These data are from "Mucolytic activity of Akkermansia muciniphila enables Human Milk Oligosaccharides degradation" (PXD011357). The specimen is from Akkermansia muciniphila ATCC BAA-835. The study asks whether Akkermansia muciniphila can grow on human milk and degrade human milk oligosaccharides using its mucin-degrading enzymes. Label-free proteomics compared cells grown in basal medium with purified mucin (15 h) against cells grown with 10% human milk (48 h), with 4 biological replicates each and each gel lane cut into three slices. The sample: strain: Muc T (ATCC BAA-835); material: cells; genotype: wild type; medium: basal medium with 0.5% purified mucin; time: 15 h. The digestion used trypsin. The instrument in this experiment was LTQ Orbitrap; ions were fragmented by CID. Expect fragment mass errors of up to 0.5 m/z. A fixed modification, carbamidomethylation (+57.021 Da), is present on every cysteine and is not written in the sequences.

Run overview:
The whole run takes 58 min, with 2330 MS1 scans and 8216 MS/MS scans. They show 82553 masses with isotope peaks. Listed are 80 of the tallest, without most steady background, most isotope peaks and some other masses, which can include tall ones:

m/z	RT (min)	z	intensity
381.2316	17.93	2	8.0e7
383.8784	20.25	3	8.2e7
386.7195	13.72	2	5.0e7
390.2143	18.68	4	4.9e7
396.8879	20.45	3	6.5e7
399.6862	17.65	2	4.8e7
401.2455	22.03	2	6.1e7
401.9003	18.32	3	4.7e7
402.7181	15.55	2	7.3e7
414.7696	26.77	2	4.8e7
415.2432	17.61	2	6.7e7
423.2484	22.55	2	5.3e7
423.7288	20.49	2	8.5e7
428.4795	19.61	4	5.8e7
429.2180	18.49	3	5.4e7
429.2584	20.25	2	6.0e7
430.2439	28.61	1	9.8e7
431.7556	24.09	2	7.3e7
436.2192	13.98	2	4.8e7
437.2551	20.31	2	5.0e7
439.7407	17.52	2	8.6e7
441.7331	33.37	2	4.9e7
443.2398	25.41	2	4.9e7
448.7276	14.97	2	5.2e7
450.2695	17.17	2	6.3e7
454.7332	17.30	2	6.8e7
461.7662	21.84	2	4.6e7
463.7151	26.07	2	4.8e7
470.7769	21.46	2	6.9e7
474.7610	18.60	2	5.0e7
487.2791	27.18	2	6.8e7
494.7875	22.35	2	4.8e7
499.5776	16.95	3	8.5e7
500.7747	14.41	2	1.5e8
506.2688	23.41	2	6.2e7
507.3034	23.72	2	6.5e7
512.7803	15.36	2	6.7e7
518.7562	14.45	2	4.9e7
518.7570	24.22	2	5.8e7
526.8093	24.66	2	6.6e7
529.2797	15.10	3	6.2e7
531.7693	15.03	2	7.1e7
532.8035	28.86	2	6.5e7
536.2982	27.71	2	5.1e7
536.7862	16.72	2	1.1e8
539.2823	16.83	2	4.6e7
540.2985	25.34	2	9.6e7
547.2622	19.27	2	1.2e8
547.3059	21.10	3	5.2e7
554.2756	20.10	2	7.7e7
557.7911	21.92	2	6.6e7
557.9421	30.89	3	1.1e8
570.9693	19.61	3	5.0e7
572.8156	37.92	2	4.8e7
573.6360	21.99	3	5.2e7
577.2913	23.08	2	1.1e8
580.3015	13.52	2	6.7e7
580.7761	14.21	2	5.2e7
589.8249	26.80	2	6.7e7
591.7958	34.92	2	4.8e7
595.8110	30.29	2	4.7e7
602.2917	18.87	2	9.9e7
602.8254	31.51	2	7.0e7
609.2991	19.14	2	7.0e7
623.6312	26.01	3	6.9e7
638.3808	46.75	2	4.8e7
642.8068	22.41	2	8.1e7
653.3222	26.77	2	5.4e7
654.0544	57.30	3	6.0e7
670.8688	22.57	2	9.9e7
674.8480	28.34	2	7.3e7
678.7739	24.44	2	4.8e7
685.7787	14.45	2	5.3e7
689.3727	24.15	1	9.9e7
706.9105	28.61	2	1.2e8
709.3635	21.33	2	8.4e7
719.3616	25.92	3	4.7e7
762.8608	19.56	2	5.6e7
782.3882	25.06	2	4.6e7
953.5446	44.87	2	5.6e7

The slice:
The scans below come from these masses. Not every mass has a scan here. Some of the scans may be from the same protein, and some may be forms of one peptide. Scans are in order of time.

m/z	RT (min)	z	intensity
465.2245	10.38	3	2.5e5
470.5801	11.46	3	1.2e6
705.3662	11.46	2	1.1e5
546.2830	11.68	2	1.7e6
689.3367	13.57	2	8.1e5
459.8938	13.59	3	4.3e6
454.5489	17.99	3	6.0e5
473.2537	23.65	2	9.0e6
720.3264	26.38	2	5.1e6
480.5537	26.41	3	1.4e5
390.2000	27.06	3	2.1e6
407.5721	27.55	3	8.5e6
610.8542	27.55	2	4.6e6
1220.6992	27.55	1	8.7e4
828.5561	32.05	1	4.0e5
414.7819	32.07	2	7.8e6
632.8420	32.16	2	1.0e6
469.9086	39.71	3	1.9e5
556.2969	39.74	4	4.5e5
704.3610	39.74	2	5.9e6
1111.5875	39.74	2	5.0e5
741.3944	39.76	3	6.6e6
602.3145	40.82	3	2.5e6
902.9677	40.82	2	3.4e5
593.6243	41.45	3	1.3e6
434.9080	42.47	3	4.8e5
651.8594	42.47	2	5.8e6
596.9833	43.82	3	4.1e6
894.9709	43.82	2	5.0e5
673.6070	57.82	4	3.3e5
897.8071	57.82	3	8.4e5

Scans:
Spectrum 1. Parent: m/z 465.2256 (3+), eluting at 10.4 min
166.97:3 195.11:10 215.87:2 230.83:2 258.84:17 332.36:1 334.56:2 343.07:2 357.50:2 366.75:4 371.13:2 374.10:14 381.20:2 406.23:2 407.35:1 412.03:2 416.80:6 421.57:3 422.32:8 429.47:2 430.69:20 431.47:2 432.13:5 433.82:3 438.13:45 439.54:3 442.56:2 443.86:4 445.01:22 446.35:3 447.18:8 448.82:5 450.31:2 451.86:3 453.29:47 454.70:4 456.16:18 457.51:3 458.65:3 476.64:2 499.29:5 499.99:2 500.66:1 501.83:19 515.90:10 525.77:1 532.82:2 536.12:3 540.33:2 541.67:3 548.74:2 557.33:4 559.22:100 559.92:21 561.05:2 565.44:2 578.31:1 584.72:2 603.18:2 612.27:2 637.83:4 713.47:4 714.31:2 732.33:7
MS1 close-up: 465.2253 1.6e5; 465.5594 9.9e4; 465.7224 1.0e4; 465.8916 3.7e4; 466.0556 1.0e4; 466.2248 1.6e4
Identified fragments:
y4	445.01
y6	603.18
y7	732.33
y10^2+	501.83
y11^2+	559.22
b8^2+	439.54
b11^2+	559.92
b2-H2O or y5^2+	258.84
y12^3+ or y8-NH3^2+	422.32
y8^2+ or b8-H2O^2+	430.69
b5-H2O or y5	515.90
Candidates, best first: {"EM[+15.9949]DAAQESALGKK": "confident"}
Source protein: Adenylosuccinate synthetase (purA, B2UPQ6)

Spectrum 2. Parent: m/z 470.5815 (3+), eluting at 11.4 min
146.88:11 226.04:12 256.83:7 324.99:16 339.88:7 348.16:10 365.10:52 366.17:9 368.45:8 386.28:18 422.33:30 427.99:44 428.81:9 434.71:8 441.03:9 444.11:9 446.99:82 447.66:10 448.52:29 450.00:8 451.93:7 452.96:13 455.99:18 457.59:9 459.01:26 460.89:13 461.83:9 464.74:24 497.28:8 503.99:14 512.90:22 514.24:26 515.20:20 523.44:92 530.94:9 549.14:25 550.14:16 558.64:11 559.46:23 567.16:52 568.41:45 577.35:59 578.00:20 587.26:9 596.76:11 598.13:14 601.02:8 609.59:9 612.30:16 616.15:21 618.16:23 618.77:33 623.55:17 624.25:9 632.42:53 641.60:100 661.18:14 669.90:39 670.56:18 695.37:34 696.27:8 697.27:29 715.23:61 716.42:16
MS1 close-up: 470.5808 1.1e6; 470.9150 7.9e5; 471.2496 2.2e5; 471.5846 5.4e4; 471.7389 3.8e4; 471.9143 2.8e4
Identified fragments:
y3	365.10
y5	567.16
y6	695.37
y9^2+	512.90
y10^2+	577.35
y11^2+	641.60
y11^3+	427.99
y12^2+	669.90
y12^3+	446.99
b6	616.15
b7	715.23
b8^2+	422.33
b10^2+	523.44
b11^2+	558.64
b12^2+	632.42
y5-H2O	549.14
b6-H2O	598.13
b7-H2O	697.27
y6^2+ or y3-NH3	348.16
prec-H2O^3+	464.74
y3 isotope	366.17
y6 isotope	696.27
b7 isotope	716.42
Candidates, best first: {"AGKEETVKSDAFK": "confident"}
Source protein: Elongation factor Ts (tsf, B2UPX5)

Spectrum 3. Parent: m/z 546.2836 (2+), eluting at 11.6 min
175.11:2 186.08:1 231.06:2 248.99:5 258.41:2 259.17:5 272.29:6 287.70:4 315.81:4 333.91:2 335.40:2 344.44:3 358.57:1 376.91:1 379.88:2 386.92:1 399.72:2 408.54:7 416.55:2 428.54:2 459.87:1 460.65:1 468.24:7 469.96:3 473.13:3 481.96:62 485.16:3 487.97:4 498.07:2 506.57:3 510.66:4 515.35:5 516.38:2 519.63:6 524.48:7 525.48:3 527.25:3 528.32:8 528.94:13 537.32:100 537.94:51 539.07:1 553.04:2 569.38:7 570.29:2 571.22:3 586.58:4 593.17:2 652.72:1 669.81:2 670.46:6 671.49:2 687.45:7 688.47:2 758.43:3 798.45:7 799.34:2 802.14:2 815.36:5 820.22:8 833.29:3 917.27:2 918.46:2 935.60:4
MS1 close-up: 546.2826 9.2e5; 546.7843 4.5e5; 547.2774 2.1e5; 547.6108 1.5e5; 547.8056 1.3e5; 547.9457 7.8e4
Identified fragments:
y2	272.29
y4	485.16
y6	687.45
y6^2+	344.44
y7	758.43
y8	815.36
y9^2+	481.96
b8	820.22
y4-NH3	468.24
y5-NH3	569.38
y6-NH3	670.46
y8-NH3	798.45
b2-H2O	259.17
prec-H2O^2+	537.32
y5-NH3 isotope	570.29
y6-NH3 isotope	671.49
y6 isotope	688.47
y8-NH3 isotope	799.34
Candidates, best first: {"EFGATTGRPR": "confident"}
Source protein: Adenylosuccinate synthetase (purA, B2UPQ6)

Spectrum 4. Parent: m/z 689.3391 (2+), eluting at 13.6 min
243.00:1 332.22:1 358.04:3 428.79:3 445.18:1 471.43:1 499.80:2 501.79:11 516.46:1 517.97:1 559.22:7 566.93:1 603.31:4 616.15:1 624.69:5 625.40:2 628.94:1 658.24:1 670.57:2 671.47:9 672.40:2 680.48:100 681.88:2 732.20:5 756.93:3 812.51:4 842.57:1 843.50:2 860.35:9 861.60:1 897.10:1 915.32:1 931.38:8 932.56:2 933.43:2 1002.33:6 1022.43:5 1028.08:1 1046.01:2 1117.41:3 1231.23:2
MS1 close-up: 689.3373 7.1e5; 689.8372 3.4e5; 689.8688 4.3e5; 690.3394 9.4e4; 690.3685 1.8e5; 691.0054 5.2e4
Relative to scan 1, this peptide measures about 15.99 Da lighter. Shared peaks include scan 1's y4, y6, y7, y10^2+ and y11^2+.
Identified fragments:
y4	445.18
y6	603.31
y7	732.20
y8	860.35
y9	931.38
y10	1002.33
y10^2+	501.79
y11	1117.41
y11^2+	559.22
y12^2+	624.69
y8-NH3	843.50
b3-H2O	358.04
b4-H2O	428.79
b7-H2O	756.93
prec-H2O^2+	680.48
y9 isotope	932.56
Candidates, best first: {"EMDAAQESALGKK": "confident"}
Source protein: Adenylosuccinate synthetase (purA, B2UPQ6)

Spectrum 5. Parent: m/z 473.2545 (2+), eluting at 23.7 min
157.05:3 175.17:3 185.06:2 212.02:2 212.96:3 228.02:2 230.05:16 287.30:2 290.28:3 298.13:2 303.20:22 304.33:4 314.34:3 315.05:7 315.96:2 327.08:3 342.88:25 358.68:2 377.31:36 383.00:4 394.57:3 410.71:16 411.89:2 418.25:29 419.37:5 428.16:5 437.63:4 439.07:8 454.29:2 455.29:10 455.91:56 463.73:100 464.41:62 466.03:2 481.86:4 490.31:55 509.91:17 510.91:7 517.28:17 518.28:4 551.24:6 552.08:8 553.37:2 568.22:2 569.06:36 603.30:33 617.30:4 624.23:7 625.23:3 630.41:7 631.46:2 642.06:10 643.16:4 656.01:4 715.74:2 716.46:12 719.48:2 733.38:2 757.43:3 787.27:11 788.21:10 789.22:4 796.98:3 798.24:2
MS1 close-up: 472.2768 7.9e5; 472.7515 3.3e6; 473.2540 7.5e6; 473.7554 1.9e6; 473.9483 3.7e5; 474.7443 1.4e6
Identified fragments:
y1	175.17
y2	290.28
y3	377.31
y4	490.31
y5	603.30
y6	716.46
b2	230.05
b3	342.88
b5	569.06
y1-H2O	157.05
b2-NH3	212.96
b5-H2O	551.24
a3	315.05
prec-H2O^2+	464.41
Candidates, best first: {"DNLLISDR": "confident"}
Source protein: Adenylosuccinate synthetase (purA, B2UPQ6)

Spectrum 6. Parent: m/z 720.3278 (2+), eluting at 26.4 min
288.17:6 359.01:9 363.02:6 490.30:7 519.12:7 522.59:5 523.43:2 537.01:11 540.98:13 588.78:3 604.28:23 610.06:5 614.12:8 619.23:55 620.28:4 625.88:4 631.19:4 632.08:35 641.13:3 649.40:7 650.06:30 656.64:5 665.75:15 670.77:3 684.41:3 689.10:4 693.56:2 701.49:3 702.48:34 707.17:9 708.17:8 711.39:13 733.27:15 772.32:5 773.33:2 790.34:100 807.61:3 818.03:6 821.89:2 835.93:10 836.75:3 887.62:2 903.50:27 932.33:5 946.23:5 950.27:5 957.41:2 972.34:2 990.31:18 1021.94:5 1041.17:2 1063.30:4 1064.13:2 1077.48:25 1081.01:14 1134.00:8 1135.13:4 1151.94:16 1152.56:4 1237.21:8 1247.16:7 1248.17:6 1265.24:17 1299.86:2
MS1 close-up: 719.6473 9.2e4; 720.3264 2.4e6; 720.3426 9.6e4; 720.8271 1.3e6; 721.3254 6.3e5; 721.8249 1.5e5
Identified fragments:
y2	288.17
y3	359.01
y4	490.30
y5	604.28
y6	733.27
y7	790.34
y8	903.50
y9	990.31
y10	1077.48
y11	1237.21
y11^2+	619.23
b3	363.02
b5	537.01
b6	650.06
b7	707.17
b8	835.93
b9	950.27
b10	1081.01
b12	1265.24
y7-H2O	772.32
y9-H2O	972.34
b5-H2O	519.12
b6-H2O	632.08
b7-H2O	689.10
b8-H2O	818.03
b9-H2O	932.33
b10-H2O	1063.30
prec-H2O^2+	711.39
b8 isotope	836.75
Candidates, best first: {"AMCSSIGENMALR": "confident"}
Source protein: Elongation factor Ts (tsf, B2UPX5)

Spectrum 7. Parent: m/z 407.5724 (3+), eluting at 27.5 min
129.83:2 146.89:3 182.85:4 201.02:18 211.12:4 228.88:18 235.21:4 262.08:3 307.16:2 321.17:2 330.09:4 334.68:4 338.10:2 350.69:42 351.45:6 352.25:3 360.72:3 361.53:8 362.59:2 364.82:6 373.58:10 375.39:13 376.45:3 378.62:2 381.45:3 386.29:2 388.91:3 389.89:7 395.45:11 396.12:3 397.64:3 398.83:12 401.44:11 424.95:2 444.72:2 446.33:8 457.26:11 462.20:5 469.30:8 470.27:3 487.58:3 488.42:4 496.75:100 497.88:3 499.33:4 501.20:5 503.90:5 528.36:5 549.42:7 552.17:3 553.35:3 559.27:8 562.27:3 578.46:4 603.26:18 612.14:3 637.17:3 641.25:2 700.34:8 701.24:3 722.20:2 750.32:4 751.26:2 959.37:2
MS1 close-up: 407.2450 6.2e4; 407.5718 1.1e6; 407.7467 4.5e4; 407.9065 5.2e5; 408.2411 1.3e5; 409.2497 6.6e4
Identified fragments:
y4	386.29
y5	457.26
y6	528.36
y7	641.25
y7^2+	321.17
y8^2+	389.89
y9^2+	446.33
y10^2+	496.75
y11^2+	553.35
b3	330.09
b2-H2O	211.12
b5-H2O	562.27
b7-H2O^2+	373.58
a2	201.02
b2 or y5^2+	228.88
Candidates, best first: {"DLTLHIAAAAPK": "confident"}
Source protein: Elongation factor Ts (tsf, B2UPX5)

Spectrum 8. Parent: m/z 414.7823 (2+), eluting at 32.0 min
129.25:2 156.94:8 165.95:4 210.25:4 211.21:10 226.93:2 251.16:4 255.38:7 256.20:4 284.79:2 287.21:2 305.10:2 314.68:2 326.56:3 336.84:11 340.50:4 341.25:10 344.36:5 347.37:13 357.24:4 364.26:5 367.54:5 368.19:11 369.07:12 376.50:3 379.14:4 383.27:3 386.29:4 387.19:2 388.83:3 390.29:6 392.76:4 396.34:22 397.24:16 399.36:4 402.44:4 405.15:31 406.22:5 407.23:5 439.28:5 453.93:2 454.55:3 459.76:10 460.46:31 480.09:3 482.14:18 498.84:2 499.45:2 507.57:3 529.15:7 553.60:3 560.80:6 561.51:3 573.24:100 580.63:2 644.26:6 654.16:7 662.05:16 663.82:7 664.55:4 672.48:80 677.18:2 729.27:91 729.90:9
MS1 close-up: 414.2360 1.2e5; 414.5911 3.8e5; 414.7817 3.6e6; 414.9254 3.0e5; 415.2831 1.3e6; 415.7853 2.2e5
Identified fragments:
y3	347.37
y4	460.46
y5	573.24
y6	672.48
y6^2+	336.84
y7	729.27
b2	156.94
b4	369.07
b5	482.14
Candidates, best first: {"VGVLLSIK": "confident"}
Source protein: Elongation factor Ts (tsf, B2UPX5)

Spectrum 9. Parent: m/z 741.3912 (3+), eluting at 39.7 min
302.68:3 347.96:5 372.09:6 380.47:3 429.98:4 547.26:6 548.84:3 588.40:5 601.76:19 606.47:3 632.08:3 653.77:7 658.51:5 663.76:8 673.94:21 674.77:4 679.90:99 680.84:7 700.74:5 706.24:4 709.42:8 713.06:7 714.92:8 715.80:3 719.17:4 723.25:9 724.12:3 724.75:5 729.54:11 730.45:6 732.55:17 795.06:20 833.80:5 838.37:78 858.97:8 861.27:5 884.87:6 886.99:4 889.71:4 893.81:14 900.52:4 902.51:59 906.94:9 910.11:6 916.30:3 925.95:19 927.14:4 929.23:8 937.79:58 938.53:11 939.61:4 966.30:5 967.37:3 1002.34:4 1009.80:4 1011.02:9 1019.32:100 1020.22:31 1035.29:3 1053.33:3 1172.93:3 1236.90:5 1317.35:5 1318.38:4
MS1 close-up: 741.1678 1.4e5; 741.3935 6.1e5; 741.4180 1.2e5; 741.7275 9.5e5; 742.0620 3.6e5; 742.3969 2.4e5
Identified fragments:
y4	372.09
y11^2+	601.76
y12^2+	658.51
y13^2+	714.92
y14^2+	795.06
y15^2+	838.37
y16^2+	902.51
y17^2+	937.79
y18^2+	1019.32
b5	547.26
b16^2+	925.95
y16-H2O^2+ or y16-NH3^2+	893.81
Candidates, best first: {"ALYAQSCLLNQVFVKDPAGK": "confident"}
Source protein: Elongation factor Ts (tsf, B2UPX5)

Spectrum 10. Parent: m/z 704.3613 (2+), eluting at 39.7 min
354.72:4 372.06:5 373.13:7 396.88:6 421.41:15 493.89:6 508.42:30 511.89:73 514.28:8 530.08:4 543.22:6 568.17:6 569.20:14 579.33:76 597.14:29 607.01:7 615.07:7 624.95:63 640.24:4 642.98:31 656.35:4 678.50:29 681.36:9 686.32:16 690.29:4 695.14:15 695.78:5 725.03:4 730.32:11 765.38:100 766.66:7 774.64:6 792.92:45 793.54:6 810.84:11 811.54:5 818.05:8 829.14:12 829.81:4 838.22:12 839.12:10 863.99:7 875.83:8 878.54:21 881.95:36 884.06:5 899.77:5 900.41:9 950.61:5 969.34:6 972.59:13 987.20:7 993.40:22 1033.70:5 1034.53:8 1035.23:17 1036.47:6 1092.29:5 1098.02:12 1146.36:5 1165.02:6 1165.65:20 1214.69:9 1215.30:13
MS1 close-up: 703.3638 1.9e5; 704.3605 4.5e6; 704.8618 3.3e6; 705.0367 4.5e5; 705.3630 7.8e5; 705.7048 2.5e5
Identified fragments:
y3	421.41
y4	508.42
y5	579.33
y6	678.50
y7	765.38
y8	878.54
y9	993.40
y11	1165.65
b5	530.08
b7	730.32
b9	900.41
b8-H2O	811.54
b10-H2O	969.34
prec-H2O^2+	695.14
Candidates, best first: {"ELGDDISVASFVR": "confident"}
Source protein: Elongation factor Ts (tsf, B2UPX5)

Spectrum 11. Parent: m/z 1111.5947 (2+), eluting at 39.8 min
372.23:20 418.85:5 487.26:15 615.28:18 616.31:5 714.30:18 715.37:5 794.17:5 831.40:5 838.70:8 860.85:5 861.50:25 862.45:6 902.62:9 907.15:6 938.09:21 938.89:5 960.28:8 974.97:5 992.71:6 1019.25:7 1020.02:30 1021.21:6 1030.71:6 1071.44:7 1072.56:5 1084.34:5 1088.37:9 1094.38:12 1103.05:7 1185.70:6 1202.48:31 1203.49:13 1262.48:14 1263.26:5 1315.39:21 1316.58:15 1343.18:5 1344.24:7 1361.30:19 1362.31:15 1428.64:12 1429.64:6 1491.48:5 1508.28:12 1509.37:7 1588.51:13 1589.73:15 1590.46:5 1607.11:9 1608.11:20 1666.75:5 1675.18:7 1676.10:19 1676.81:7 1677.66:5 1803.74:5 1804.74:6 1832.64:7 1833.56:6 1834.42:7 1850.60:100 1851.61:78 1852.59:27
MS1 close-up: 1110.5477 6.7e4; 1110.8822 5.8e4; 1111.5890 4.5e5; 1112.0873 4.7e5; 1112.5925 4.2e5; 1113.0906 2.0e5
Same neutral mass as scan 9, in a different charge state and at about the same time. The peaks in common include scan 9's y4, y16^2+ and y17^2+.
Identified fragments:
y4	372.23
y5	487.26
y6	615.28
y7	714.30
y8	861.50
y9	960.28
y10	1088.37
y11	1202.48
y12	1315.39
y13	1428.64
y14	1588.51
y16	1803.74
y16^2+	902.62
y17^2+	938.09
b7	794.17
b8	907.15
b11	1262.48
b12	1361.30
b16	1850.60
y10-NH3	1071.44
b13-NH3	1491.48
b14-H2O	1589.73
b16-H2O	1832.64
y18^2+ or b9	1020.02
y7 isotope	715.37
y8 isotope	862.45
y10-NH3 isotope	1072.56
y11 isotope	1203.49
y12 isotope	1316.58
b12 isotope	1362.31
y13 isotope	1429.64
y16 isotope	1804.74
b16-H2O isotope	1833.56
b16 isotope	1851.61
Candidates, best first: {"ALYAQSCLLNQVFVKDPAGK": "fairly confident"}
Source protein: Elongation factor Ts (tsf, B2UPX5)

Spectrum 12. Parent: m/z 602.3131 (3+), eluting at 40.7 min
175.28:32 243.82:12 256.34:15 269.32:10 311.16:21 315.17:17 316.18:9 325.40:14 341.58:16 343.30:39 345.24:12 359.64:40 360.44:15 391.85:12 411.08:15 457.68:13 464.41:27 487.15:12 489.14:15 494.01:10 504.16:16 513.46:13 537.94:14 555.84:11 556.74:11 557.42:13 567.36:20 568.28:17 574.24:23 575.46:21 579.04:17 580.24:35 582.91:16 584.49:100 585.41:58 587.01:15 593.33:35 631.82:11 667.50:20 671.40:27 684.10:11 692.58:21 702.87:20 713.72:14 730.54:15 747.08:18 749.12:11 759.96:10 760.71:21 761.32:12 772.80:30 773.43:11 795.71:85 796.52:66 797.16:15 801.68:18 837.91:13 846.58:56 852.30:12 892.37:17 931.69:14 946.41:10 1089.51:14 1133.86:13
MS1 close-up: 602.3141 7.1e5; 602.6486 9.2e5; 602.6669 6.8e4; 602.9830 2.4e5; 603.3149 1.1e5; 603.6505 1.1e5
Identified fragments:
y9^2+	504.16
y14^2+	702.87
y15^2+	760.71
y16^2+	795.71
y17^2+	846.58
b12^2+	574.24
b15^2+	772.80
b16^2+	801.68
Candidates, best first: {"LTADGIGAVVSYIHM[+15.9949]GGK": "fairly confident"}
Source protein: Elongation factor Ts (tsf, B2UPX5)

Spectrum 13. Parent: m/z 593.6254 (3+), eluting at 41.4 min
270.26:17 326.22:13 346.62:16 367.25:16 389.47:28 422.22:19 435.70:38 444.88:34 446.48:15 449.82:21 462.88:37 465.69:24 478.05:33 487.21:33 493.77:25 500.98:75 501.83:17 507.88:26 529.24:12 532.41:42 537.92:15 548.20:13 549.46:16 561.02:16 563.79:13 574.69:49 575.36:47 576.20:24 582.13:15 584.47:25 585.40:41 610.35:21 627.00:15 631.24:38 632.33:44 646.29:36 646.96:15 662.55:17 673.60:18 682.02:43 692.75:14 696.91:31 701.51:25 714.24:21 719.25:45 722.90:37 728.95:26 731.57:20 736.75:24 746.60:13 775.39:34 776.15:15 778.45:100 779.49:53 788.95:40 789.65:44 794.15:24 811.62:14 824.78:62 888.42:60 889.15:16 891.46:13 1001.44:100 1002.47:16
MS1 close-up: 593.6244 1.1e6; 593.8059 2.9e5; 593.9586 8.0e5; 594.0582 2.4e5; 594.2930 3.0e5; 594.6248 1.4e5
Identified fragments:
y5	631.24
y6	778.45
y7	891.46
y7^2+	446.48
y12^2+	731.57
y13^2+	788.95
y14^2+	824.78
b8	888.42
b8^2+	444.88
b9	1001.44
b10^2+	574.69
b11^2+	632.33
b12^2+	696.91
b13^2+	746.60
y2-H2O	270.26
y6 isotope	779.49
b9 isotope	1002.47
Candidates, best first: {"MADMRDPAIFDEVLR": "confident"}
Source protein: Adenylosuccinate synthetase (purA, B2UPQ6)

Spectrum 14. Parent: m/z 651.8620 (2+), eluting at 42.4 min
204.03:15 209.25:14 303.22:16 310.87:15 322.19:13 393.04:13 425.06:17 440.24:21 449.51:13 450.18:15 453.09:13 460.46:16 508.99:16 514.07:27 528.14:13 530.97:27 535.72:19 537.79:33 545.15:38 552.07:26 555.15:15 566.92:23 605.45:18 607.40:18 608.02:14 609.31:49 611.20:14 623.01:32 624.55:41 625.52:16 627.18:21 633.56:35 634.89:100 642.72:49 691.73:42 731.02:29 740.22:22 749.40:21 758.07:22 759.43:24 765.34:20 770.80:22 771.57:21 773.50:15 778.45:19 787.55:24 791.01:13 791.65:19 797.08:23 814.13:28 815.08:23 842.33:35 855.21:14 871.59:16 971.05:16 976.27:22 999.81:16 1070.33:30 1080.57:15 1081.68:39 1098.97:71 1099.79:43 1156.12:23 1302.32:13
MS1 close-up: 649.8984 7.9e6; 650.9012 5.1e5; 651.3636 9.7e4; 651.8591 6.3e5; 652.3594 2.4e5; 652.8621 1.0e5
Identified fragments:
y2	204.03
y3	303.22
y5	545.15
y8	842.33
y10	1070.33
y10^2+	535.72
b7	758.07
y5-NH3	528.14
b5-H2O	514.07
b6-H2O	627.18
b7-H2O	740.22
b8-NH3	855.21
prec-H2O^2+	642.72
Candidates, best first: {"MTVEALLNQVGK": "fairly confident"}
Source protein: Elongation factor Ts (tsf, B2UPX5)

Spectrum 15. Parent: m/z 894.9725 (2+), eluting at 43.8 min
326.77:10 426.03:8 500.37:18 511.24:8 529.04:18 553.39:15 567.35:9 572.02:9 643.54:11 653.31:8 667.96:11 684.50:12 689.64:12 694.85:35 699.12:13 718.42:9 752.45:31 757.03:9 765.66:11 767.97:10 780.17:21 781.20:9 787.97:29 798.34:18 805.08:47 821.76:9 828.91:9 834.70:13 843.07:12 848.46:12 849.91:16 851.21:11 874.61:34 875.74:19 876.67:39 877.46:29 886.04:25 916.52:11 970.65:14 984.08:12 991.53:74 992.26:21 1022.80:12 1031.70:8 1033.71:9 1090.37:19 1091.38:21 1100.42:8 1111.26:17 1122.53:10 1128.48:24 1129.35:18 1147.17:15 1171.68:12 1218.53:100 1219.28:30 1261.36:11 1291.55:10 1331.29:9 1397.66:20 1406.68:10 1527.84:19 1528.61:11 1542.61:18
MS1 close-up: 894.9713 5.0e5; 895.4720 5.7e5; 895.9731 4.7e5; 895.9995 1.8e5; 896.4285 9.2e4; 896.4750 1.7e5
Relative to scan 12, this peptide measures about 15.99 Da lighter. Moved by the same mass, divided by the ion's charge: that scan's y14^2+ to 694.85, y15^2+ to 752.45, y16^2+ to 787.97.
Identified fragments:
y5	529.04
y7	805.08
y9	991.53
y10	1090.37
y12	1218.53
y14^2+	694.85
y15^2+	752.45
y16^2+	787.97
b8	699.12
b9	798.34
b14	1397.66
y5-H2O	511.24
prec-H2O^2+	886.04
Candidates, best first: {"LTADGIGAVVSYIHMGGK": "confident"}
Source protein: Elongation factor Ts (tsf, B2UPX5)

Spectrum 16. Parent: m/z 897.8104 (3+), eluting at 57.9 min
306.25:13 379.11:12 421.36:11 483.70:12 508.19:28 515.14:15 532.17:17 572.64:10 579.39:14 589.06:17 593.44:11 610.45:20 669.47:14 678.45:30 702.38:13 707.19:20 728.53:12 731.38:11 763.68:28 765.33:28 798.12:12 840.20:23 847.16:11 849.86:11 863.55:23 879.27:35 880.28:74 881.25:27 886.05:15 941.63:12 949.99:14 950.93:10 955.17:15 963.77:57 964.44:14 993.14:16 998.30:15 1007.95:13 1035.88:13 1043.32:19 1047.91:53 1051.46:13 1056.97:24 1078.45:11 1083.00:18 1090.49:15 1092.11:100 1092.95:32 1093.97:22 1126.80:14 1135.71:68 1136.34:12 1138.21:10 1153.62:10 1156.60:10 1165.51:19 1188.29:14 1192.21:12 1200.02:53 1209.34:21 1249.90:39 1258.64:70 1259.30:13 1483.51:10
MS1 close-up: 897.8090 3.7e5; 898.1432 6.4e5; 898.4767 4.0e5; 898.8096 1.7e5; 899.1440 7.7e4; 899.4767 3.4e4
Against scan 10, this peptide measures about 1283.70 Da heavier. Recurring here: that scan's y3, y4, y5, y6, y7 and y11.
Identified fragments:
y3	421.36
y4	508.19
y5	579.39
y6	678.45
y7	765.33
y11	1165.51
b5	532.17
b11	1156.60
b13^2+	707.19
b16^2+	849.86
b18^2+	963.77
b19^2+	1007.95
b20^2+	1056.97
b22^2+	1135.71
b24^2+	1259.30
y10-H2O	1090.49
b18-H2O^2+	955.17
b20-H2O^2+	1047.91
Candidates, best first: {"MTVEALLNQVGKELGDDISVASFVR": "confident"}
Source protein: Elongation factor Ts (tsf, B2UPX5)

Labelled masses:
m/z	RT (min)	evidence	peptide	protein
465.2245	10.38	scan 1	EM[+15.9949]DAAQESALGKK	purA
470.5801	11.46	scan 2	AGKEETVKSDAFK	tsf
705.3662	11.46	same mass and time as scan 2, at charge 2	AGKEETVKSDAFK	tsf
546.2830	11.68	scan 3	EFGATTGRPR	purA
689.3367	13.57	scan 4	EMDAAQESALGKK	purA
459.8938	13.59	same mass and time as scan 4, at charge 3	EMDAAQESALGKK	purA
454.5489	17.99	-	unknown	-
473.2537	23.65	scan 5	DNLLISDR	purA
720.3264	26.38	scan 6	AMCSSIGENMALR	tsf
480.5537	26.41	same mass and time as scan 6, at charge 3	AMCSSIGENMALR	tsf
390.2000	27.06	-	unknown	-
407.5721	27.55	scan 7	DLTLHIAAAAPK	tsf
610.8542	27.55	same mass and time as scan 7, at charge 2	DLTLHIAAAAPK	tsf
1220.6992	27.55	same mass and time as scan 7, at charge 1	DLTLHIAAAAPK	tsf
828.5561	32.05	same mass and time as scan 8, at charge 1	VGVLLSIK	tsf
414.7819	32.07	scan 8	VGVLLSIK	tsf
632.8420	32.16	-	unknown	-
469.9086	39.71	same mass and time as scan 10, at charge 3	ELGDDISVASFVR	tsf
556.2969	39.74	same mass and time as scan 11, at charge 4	ALYAQSCLLNQVFVKDPAGK	tsf
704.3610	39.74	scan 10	ELGDDISVASFVR	tsf
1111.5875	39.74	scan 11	ALYAQSCLLNQVFVKDPAGK	tsf
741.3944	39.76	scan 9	ALYAQSCLLNQVFVKDPAGK	tsf
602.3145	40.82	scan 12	LTADGIGAVVSYIHM[+15.9949]GGK	tsf
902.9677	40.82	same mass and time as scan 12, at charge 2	LTADGIGAVVSYIHM[+15.9949]GGK	tsf
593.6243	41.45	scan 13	MADMRDPAIFDEVLR	purA
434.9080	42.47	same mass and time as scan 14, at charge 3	MTVEALLNQVGK	tsf
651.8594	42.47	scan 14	MTVEALLNQVGK	tsf
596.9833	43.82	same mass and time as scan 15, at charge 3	LTADGIGAVVSYIHMGGK	tsf
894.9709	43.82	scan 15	LTADGIGAVVSYIHMGGK	tsf
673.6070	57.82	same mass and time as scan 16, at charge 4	MTVEALLNQVGKELGDDISVASFVR	tsf
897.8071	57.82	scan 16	MTVEALLNQVGKELGDDISVASFVR	tsf

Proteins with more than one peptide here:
- Scans 1, 3, 4, 5 and 13: 4 peptides of Adenylosuccinate synthetase (purA, B2UPQ6). These scans cover residues 95-102, 112-124, 148-162 and 294-303 of its 423 residues.
- Scans 2, 6, 7, 8, 9, 10, 11, 12, 14, 15 and 16: 9 peptides of Elongation factor Ts (tsf, B2UPX5). These scans cover residues 129-141, 146-184, 189-200 and 243-287 of its 292 residues.